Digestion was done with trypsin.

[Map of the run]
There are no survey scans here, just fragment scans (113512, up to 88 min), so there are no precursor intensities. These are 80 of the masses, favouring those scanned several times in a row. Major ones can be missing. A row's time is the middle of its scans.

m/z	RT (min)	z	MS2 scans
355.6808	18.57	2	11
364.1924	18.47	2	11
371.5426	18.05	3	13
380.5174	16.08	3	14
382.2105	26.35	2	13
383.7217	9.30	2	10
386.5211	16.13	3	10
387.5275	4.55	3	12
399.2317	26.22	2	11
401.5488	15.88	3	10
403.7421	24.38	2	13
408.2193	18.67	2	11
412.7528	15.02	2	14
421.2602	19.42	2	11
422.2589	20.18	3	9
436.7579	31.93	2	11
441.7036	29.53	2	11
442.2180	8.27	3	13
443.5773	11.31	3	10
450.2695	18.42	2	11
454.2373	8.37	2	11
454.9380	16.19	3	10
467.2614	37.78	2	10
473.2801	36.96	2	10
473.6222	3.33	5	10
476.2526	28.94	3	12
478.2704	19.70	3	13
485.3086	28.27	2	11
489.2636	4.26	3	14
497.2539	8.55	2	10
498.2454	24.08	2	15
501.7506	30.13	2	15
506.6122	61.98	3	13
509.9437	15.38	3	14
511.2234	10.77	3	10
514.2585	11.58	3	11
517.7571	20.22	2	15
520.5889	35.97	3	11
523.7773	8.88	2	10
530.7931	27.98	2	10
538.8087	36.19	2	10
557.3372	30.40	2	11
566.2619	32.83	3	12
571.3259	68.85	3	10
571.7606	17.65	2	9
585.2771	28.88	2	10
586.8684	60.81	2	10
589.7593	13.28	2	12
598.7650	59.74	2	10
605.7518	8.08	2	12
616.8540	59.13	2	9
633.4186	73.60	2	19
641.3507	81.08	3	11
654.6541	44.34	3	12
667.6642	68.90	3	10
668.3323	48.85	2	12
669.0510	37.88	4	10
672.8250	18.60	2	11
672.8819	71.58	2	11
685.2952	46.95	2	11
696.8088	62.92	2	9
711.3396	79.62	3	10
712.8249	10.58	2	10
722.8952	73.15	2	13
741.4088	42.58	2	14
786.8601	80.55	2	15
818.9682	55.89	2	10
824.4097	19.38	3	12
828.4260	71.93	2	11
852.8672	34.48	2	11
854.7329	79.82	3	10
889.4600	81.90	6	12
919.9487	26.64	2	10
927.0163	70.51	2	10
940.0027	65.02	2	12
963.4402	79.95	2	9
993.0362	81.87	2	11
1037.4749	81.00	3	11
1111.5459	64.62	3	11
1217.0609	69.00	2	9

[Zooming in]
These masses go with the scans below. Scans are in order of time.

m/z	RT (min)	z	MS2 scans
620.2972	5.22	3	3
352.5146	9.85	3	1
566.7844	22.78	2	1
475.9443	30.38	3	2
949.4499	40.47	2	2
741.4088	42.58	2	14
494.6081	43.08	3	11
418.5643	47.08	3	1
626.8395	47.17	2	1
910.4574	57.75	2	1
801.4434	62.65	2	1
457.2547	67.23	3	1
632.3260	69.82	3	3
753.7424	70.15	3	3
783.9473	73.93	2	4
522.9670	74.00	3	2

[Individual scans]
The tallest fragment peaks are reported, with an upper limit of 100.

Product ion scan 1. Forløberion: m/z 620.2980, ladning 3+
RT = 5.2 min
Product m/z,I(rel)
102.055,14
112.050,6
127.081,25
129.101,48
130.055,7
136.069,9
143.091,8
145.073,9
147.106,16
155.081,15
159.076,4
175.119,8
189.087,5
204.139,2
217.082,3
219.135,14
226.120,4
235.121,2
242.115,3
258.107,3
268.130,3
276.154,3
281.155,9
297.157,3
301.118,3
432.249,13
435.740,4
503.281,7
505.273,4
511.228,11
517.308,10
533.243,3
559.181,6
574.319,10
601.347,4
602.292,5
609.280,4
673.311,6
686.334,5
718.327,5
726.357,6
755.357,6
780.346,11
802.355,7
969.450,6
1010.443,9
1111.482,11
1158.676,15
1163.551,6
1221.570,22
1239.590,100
Peptide call: KQTEGEEEGPAQAAPSTK with an M+1 precursor [very likely, 90%]
Matched peaks:
129.101 → y1-H2O
102.055 → Imm-E
432.249 → y4
574.319 → y6
503.281 → y5
802.355 → b7
673.311 → b6
686.334 → y14++
435.740 → y9++
235.121 → b4-H2O++

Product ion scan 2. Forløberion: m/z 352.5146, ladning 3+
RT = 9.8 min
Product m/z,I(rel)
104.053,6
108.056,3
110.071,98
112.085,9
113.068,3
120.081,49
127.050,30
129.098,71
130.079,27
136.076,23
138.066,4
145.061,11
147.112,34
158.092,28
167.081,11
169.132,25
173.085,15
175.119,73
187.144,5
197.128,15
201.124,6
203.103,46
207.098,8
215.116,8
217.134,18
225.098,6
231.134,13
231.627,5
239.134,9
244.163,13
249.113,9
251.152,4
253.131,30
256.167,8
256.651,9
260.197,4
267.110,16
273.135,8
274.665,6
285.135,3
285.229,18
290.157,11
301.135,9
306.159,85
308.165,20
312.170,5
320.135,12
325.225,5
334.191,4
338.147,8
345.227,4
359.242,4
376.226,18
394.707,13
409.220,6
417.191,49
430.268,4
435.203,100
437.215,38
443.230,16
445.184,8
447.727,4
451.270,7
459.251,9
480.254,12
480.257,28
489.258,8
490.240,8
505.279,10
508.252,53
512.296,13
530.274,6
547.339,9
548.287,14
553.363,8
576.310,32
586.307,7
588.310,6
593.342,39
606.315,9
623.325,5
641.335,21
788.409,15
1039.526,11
Peptide call: GIHEALEMR [near certain, 99%]
Matched peaks:
435.203 → y3
110.071 → Imm-H
306.159 → y2
175.119 → y1
508.252 → b5
417.191 → y3-H2O
437.215 → b4
158.092 → y1-NH3
480.257 → a5
548.287 → y4
320.135 → int(HEA-H2O)
490.240 → b5-H2O
338.147 → int(HEA)
530.274 → y4-H2O
104.053 → Imm-M
409.220 → a4

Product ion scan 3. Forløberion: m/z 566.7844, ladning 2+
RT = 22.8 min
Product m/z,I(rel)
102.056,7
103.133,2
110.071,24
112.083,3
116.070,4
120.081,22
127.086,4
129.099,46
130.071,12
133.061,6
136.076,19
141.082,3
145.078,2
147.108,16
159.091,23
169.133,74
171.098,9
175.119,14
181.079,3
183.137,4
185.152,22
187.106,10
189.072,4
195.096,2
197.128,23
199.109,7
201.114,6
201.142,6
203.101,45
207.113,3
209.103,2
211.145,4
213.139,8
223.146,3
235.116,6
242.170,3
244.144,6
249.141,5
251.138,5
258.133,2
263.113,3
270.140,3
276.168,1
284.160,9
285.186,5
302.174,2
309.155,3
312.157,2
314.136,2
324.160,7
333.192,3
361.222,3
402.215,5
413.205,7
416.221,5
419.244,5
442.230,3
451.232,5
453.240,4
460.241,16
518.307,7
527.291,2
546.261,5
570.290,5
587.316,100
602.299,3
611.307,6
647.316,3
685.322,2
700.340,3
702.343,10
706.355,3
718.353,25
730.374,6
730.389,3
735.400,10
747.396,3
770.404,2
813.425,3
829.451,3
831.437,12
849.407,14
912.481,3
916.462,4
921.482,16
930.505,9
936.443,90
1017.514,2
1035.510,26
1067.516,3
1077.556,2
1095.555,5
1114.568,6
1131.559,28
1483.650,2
Peptide call: PVSFDPESVR [near certain, 99%]
Matched peaks:
587.316 → y5
936.443 → y8
169.133 → a2
1035.510 → y9
197.128 → b2
120.081 → Imm-F
849.407 → y7
175.119 → y1
187.106 → int(VS)
702.343 → y6
284.160 → b3
413.205 → int(PESV)
102.056 → Imm-E
546.261 → b5
570.290 → y5-NH3
361.222 → y3
314.136 → int(PES)
685.322 → y6-NH3

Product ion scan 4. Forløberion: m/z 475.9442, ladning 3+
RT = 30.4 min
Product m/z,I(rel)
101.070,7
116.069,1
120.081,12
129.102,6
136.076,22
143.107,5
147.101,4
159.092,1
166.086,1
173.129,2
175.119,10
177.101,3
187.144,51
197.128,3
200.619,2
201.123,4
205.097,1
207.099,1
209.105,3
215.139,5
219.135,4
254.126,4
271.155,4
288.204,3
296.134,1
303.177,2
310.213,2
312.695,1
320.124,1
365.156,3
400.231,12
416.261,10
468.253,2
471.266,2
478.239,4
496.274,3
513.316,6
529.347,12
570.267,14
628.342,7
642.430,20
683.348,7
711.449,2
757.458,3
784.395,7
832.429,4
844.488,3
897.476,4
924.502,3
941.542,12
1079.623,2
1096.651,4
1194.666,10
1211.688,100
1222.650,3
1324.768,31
Peptide call: TLNRPSN[Deamidated]LLQLR [near certain, 99%]
Matched peaks:
1211.688 → y10
187.144 → a2
1324.768 → y11
642.430 → y5
529.347 → y4
941.542 → y8
175.119 → y1
416.261 → y3
1194.666 → y10-NH3
784.395 → b7
101.070 → Imm-Q
215.139 → b2
897.476 → b8
288.204 → y2
757.458 → y6
197.128 → b2-H2O
844.488 → y7
468.253 → b4-NH3
1079.623 → y9-H2O

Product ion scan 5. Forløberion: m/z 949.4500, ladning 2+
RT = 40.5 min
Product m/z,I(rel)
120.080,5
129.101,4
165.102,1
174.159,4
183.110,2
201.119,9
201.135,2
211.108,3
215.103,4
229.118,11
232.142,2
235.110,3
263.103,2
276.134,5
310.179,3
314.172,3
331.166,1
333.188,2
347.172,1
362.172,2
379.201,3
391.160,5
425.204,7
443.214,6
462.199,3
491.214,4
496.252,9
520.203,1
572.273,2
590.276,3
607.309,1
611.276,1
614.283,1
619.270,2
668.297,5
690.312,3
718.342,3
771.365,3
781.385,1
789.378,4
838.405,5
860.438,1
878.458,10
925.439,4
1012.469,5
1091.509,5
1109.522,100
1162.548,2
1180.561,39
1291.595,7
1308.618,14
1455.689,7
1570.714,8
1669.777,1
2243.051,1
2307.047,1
Peptide call: EVVDFQAPSSGLGDYTGR [near certain, 99%]
Matched peaks:
1109.522 → y11
1180.561 → y12
1308.618 → y13
229.118 → b2
496.252 → y4
1570.714 → y15
425.204 → b4-H2O
1455.689 → y14
1291.595 → y13-NH3
443.214 → b4
838.405 → y8
668.297 → y6
1012.469 → y10
1091.509 → y11-H2O
276.134 → int(FQ)
120.080 → Imm-F
391.160 → int(DFQ)
215.103 → int(VD)
925.439 → y9
789.378 → b7
590.276 → b5
310.179 → b3-H2O
462.199 → int(DFQA)
314.172 → int(VVD)
235.110 → int(DF-CO)
771.365 → b7-H2O
718.342 → b6
211.108 → b2-H2O
572.273 → b5-H2O
1162.548 → y12-H2O
263.103 → int(DF)
362.172 → int(VDF)
232.142 → y2
333.188 → y3
347.172 → int(FQA)
781.385 → y7
1669.777 → y16
611.276 → y5

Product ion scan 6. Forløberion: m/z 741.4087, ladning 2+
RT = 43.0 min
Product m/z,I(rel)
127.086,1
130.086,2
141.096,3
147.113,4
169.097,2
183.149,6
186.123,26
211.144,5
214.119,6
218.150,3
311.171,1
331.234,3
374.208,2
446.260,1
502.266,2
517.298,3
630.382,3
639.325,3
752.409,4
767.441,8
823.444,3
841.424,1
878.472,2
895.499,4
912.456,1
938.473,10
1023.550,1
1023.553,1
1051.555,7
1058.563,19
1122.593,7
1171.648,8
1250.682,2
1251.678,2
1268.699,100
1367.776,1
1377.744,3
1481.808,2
Peptide call: NVPLYQHLADLAK [near certain, 99%]
Matched peaks:
1268.699 → y11
186.123 → a2
1058.563 → y9
767.441 → y7
1171.648 → y10
214.119 → b2
183.149 → int(PL-CO)
211.144 → int(PL)
895.499 → y8
147.113 → y1
752.409 → int(PLYQHL)
630.382 → y6
331.234 → y3
218.150 → y2
639.325 → int(PLYQH)
517.298 → y5
878.472 → y8-NH3
1481.808 → prec
1251.678 → y11-NH3
374.208 → int(PLY)
502.266 → int(PLYQ)
130.086 → y1-NH3
1250.682 → y11-H2O
1367.776 → y12
311.171 → b3
446.260 → y4

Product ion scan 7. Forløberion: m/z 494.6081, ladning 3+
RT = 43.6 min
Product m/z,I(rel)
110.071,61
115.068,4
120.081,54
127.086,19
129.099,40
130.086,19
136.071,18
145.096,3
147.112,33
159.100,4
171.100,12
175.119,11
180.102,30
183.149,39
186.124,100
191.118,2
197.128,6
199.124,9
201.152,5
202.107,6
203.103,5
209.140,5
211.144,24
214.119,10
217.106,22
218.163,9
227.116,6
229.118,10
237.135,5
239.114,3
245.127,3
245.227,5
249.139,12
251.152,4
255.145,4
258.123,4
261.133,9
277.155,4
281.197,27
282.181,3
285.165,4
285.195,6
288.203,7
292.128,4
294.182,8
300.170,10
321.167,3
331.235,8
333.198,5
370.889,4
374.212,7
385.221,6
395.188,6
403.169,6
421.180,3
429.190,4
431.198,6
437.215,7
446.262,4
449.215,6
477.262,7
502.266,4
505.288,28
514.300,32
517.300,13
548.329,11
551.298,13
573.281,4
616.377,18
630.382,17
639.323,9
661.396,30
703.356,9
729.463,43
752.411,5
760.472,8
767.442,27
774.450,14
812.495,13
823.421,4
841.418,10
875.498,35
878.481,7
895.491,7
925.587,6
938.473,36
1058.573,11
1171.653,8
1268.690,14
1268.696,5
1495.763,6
Same neutral mass as scan 6, in a different charge state. The peaks in common include that scan's y4, y5, y6, y7, y8, y9, y10 and y11.
Peptide call: NVPLYQHLADLAK [near certain, 99%]
Matched peaks:
186.124 → a2
110.071 → Imm-H
147.112 → y1
767.442 → y7
130.086 → y1-NH3
630.382 → y6
517.300 → y5
1058.573 → y9
214.119 → b2
639.323 → int(PLYQH)
1171.653 → y10
331.235 → y3
878.481 → y8-NH3
437.215 → int(HLAD)
895.491 → y8
1268.696 → y11
752.411 → int(PLYQHL)
446.262 → y4
502.266 → int(PLYQ)
429.190 → int(YQH)

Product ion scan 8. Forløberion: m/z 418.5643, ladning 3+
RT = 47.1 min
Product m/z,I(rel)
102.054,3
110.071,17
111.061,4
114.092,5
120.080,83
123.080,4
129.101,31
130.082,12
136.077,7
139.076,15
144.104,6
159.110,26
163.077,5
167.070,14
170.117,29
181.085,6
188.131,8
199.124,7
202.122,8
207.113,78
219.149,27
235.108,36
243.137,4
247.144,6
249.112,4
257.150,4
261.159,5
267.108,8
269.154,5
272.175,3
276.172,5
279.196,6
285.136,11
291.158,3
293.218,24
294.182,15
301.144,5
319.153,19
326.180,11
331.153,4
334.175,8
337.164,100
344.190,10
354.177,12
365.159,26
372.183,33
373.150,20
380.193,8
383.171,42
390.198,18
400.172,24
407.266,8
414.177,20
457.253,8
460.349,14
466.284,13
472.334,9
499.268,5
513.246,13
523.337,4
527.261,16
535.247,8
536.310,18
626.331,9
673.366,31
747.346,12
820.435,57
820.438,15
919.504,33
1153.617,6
Peptide call: VSFVFHEIFK with an M+1 precursor [near certain, 99%]
Matched peaks:
120.080 → Imm-F
820.435 → y6
919.504 → y7
673.366 → y5
129.101 → y1-H2O
159.110 → a2
414.177 → int(FHE)
536.310 → y4
110.071 → Imm-H
527.261 → int(FHEI)
294.182 → y2
513.246 → int(VFHE)
334.175 → b3
407.266 → y3
380.193 → int(HEI)
1153.617 → y9
276.172 → y2-H2O
102.054 → Imm-E

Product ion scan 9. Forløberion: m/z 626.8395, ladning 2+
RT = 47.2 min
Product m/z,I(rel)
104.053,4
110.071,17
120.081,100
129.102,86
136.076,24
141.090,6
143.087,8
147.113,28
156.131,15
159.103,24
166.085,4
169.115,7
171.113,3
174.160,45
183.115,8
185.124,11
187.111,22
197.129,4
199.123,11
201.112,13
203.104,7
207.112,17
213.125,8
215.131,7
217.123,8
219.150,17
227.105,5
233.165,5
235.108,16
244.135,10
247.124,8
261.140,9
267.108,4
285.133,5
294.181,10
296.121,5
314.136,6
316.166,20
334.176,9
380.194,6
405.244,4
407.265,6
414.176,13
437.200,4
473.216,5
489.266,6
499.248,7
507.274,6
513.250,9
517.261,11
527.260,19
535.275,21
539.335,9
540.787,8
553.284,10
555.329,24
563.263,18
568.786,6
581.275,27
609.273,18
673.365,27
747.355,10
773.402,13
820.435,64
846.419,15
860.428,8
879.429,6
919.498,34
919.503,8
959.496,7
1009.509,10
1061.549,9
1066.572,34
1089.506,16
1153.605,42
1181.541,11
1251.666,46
Peptide call: VSFVFHEIFK [near certain, 99%]
Matched peaks:
120.081 → Imm-F
129.102 → y1-H2O
820.435 → y6
1153.605 → y9
1066.572 → y8
147.113 → y1
673.365 → y5
316.166 → b3-H2O
527.260 → int(FHEI)
110.071 → Imm-H
846.419 → b7
414.176 → int(FHE)
294.181 → y2
334.176 → b3
919.503 → y7
959.496 → b8
568.786 → y9-NH3++
380.194 → int(HEI)
407.265 → y3

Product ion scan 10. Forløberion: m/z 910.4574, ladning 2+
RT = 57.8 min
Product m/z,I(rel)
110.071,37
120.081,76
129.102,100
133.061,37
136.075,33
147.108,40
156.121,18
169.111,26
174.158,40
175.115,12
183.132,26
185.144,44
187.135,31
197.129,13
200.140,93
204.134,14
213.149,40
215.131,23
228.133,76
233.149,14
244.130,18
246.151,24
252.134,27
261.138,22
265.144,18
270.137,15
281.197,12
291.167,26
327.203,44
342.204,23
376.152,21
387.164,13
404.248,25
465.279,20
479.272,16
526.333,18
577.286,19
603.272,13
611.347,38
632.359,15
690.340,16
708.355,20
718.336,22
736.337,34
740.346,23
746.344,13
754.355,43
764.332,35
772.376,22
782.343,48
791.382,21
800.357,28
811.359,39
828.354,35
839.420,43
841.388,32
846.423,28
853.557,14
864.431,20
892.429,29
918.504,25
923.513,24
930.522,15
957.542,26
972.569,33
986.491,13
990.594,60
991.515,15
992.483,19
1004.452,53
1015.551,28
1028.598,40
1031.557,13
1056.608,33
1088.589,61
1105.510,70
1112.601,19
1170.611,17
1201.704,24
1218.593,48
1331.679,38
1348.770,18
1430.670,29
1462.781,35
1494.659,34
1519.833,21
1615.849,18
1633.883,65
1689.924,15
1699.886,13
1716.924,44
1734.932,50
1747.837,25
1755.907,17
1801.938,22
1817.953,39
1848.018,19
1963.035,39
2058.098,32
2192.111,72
Peptide call: LDLM[Oxidation]DQGTNALDILSGK [very likely, 90%]
Matched peaks:
129.102 → y1-H2O
1088.589 → y11
1004.452 → b9
1331.679 → y13
291.167 → y3
404.248 → y4
342.204 → b3
632.359 → y6
930.522 → y9
204.134 → y2
1031.557 → y10

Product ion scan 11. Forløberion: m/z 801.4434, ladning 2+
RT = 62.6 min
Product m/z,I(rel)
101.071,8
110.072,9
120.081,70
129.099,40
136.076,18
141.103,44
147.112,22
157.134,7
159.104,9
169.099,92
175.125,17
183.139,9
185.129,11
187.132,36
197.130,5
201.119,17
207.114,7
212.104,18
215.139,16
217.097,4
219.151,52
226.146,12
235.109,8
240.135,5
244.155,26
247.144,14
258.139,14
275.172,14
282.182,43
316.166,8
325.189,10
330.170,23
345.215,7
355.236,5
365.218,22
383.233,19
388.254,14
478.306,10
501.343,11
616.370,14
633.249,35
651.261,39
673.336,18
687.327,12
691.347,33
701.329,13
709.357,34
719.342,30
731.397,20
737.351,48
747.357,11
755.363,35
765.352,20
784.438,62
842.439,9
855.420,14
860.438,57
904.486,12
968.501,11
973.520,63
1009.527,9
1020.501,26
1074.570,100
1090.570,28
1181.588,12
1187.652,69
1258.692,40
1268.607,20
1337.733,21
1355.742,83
Peptide call: FVPALTIEDDLLQK [near certain, 99%]
Matched peaks:
1074.570 → y9
1355.742 → y12
120.081 → Imm-F
1187.652 → y10
973.520 → y8
860.438 → y7
219.151 → a2
282.182 → int(PAL)
1258.692 → y11
147.112 → y1
1337.733 → y12-H2O
731.397 → y6
616.370 → y5
388.254 → y3
247.144 → b2
275.172 → y2
968.501 → b9-H2O
501.343 → y4
101.071 → Imm-Q
355.236 → int(LLQ)

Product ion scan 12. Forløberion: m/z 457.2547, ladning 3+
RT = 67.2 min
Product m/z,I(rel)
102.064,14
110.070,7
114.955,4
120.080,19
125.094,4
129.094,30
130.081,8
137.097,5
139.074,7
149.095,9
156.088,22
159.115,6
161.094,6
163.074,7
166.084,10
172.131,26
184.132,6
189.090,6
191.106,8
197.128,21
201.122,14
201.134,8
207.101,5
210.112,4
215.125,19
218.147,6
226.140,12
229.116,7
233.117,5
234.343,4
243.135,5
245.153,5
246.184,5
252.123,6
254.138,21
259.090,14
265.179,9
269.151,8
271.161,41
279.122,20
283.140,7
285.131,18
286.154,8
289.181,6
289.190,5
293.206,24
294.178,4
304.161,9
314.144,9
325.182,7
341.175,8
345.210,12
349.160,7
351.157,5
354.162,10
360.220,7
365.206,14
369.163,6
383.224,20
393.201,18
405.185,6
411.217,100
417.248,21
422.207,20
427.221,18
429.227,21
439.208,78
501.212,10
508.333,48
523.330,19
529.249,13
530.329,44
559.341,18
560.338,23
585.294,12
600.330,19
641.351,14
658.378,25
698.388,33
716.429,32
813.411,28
Peptide call: STAKPQPIELER with an M+1 precursor [long shot, 35%]
Matched peaks:
417.248 → y3
641.351 → y11++
304.161 → y2
286.154 → y2-H2O
189.090 → b2
161.094 → a2
243.135 → b5++

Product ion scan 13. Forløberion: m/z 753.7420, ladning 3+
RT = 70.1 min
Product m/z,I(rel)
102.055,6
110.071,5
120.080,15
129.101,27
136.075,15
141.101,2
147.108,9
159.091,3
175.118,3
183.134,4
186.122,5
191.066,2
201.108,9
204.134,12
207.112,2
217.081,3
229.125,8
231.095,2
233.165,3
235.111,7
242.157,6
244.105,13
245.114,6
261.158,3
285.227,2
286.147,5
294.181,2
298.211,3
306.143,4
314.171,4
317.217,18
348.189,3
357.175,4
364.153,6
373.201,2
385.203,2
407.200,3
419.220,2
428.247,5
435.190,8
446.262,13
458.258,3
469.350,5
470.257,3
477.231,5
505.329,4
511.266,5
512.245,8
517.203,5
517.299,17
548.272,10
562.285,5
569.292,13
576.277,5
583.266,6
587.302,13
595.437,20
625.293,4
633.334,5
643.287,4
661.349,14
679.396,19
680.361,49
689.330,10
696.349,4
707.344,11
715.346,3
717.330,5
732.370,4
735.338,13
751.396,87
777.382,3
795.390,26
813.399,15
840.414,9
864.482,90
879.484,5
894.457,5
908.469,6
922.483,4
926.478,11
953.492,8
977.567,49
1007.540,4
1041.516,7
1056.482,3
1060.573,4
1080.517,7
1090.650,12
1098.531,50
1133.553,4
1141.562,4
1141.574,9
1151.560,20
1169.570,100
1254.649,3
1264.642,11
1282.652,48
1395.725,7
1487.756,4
Peptide call: ESLKEPEIDGALILAYAELGK [near certain, 99%]
Matched peaks:
1169.570 → b11
864.482 → y8
751.396 → y7
1098.531 → b10
680.361 → y6
977.567 → y9
1282.652 → b12
129.101 → y1-H2O
795.390 → b7-H2O
1151.560 → b11-H2O
317.217 → y3
517.299 → y5
813.399 → b7
136.075 → Imm-Y
569.292 → b5-H2O
446.262 → y4
587.302 → b5
204.134 → y2
1090.650 → y10
1264.642 → b12-H2O
926.478 → b8
1141.574 → a11
435.190 → int(AYAE)
1041.516 → b9
1080.517 → b10-H2O
1395.725 → b13
908.469 → b8-H2O
364.153 → int(YAE)
102.055 → a1
186.122 → y2-H2O
576.277 → b11-H2O++
428.247 → y4-H2O
477.231 → int(YAEL)
306.143 → int(AYA)
357.175 → int(IDGA)
314.171 → int(AEL)
458.258 → b4
348.189 → int(LAY)
1254.649 → a12
407.200 → b7++
217.081 → b2
298.211 → int(ALI)

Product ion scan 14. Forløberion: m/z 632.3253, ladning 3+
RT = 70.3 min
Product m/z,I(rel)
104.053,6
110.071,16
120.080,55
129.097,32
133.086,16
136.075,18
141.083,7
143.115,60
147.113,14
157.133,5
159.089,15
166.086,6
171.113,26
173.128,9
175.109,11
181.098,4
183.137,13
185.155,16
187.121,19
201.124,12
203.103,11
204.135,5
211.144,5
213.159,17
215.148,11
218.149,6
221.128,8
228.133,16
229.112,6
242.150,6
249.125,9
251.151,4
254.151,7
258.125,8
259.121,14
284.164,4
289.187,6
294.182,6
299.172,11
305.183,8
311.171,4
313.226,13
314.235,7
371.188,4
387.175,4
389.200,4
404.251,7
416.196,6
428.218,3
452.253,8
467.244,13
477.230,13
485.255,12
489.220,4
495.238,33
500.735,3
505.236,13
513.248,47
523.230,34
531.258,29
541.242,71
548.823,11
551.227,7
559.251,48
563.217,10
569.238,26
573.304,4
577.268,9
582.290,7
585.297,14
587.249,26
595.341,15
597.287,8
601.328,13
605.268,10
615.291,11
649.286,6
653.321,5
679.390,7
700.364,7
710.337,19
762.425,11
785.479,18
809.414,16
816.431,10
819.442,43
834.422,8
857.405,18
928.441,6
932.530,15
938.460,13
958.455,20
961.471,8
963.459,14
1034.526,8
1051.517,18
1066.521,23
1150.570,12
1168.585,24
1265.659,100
Peptide call: GLGIAWEPLTFEEYAAK [near certain, 99%]
Matched peaks:
120.080 → Imm-F
171.113 → b2
1168.585 → y10
958.455 → y8
710.337 → y6
857.405 → y7
136.075 → Imm-Y
228.133 → b3
147.113 → y1
201.124 → y2-NH3
1150.570 → y10-H2O
834.422 → y14++
452.253 → y4
218.149 → y2
289.187 → y3

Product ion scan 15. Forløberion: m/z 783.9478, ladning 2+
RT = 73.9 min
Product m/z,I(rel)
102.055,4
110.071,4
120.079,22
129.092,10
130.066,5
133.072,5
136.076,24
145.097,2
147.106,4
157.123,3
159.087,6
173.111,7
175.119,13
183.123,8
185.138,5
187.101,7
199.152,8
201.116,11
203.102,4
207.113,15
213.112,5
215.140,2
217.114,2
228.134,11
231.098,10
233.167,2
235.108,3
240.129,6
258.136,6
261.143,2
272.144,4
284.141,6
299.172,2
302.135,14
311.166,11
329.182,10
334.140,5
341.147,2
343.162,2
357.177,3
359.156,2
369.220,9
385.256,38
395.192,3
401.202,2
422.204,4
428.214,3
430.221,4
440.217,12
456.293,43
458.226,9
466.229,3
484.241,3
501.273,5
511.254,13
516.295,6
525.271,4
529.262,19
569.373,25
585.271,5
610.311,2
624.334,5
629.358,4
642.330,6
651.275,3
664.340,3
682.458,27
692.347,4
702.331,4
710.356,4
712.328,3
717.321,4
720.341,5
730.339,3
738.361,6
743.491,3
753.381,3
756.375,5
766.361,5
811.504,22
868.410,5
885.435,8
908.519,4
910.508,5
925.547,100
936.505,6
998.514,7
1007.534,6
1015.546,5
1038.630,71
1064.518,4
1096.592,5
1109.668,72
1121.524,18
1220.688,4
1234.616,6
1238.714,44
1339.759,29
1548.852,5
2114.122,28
Peptide call: AGVTEAINELLAPIR [near certain, 99%]
Matched peaks:
925.547 → y8
1109.668 → y10
1038.630 → y9
1238.714 → y11
456.293 → y4
385.256 → y3
1339.759 → y12
682.458 → y6
569.373 → y5
811.504 → y7
529.262 → b6
302.135 → int(TEA)
175.119 → y1
511.254 → b6-H2O
440.217 → b5-H2O
228.134 → b3
231.098 → int(TE)
329.182 → b4
458.226 → b5
885.435 → b9
998.514 → b10
624.334 → b7-H2O
868.410 → b9-NH3
908.519 → y8-NH3
203.102 → int(TE-CO)
102.055 → Imm-E
357.177 → int(INE)
428.214 → int(EAIN)
299.172 → int(AIN)
401.202 → int(VTEA)
Another precursor seems to contribute: DAFLGSFLYEYSR, charge 2, m/z 784.38; its peaks: b3 334.140, y5 717.321, y9 1121.524, y10 1234.616

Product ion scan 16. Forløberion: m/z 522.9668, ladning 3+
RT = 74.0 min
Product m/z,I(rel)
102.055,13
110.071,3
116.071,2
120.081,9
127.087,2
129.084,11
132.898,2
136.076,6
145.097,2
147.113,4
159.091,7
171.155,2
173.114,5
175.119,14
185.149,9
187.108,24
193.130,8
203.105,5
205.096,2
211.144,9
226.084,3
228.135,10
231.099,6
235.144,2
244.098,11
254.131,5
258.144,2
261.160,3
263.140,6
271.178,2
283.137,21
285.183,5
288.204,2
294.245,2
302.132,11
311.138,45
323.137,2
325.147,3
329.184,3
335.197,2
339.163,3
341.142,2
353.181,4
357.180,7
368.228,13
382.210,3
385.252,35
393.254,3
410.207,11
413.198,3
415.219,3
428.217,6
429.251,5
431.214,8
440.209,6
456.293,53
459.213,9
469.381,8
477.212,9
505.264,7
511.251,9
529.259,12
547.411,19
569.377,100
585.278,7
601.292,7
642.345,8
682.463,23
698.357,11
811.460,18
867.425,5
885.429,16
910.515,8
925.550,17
Same neutral mass as scan 15, in a different charge state and at about the same time. Recurring here: scan 15's b6, b9, y1, y3, y4, y5, y6 and y8.
Peptide call: AGVTEAINELLAPIR [near certain, 99%]
Matched peaks:
569.377 → y5
456.293 → y4
385.252 → y3
682.463 → y6
925.550 → y8
885.429 → b9
175.119 → y1
368.228 → y3-NH3
102.055 → Imm-E
529.259 → b6
228.135 → b3
511.251 → b6-H2O
211.144 → int(PI)
642.345 → b7
193.130 → y3++
357.180 → int(INE)
231.099 → int(TE)
428.217 → int(EAIN)
440.209 → b5-H2O
867.425 → b9-H2O
329.184 → b4
415.219 → int(TEAI)
288.204 → y2
271.178 → y2-NH3
258.144 → int(GVT)

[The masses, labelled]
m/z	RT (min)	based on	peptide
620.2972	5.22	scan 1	KQTEGEEEGPAQAAPSTK with an M+1 precursor
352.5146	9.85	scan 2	GIHEALEMR
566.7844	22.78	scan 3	PVSFDPESVR
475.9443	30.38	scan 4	TLNRPSN[Deamidated]LLQLR
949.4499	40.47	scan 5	EVVDFQAPSSGLGDYTGR
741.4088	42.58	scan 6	NVPLYQHLADLAK
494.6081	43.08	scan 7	NVPLYQHLADLAK
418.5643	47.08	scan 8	VSFVFHEIFK with an M+1 precursor
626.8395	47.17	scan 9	VSFVFHEIFK
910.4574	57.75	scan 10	LDLM[Oxidation]DQGTNALDILSGK
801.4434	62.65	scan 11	FVPALTIEDDLLQK
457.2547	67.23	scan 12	STAKPQPIELER with an M+1 precursor (only a guess)
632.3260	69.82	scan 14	GLGIAWEPLTFEEYAAK
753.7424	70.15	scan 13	ESLKEPEIDGALILAYAELGK
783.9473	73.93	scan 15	AGVTEAINELLAPIR
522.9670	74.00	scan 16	AGVTEAINELLAPIR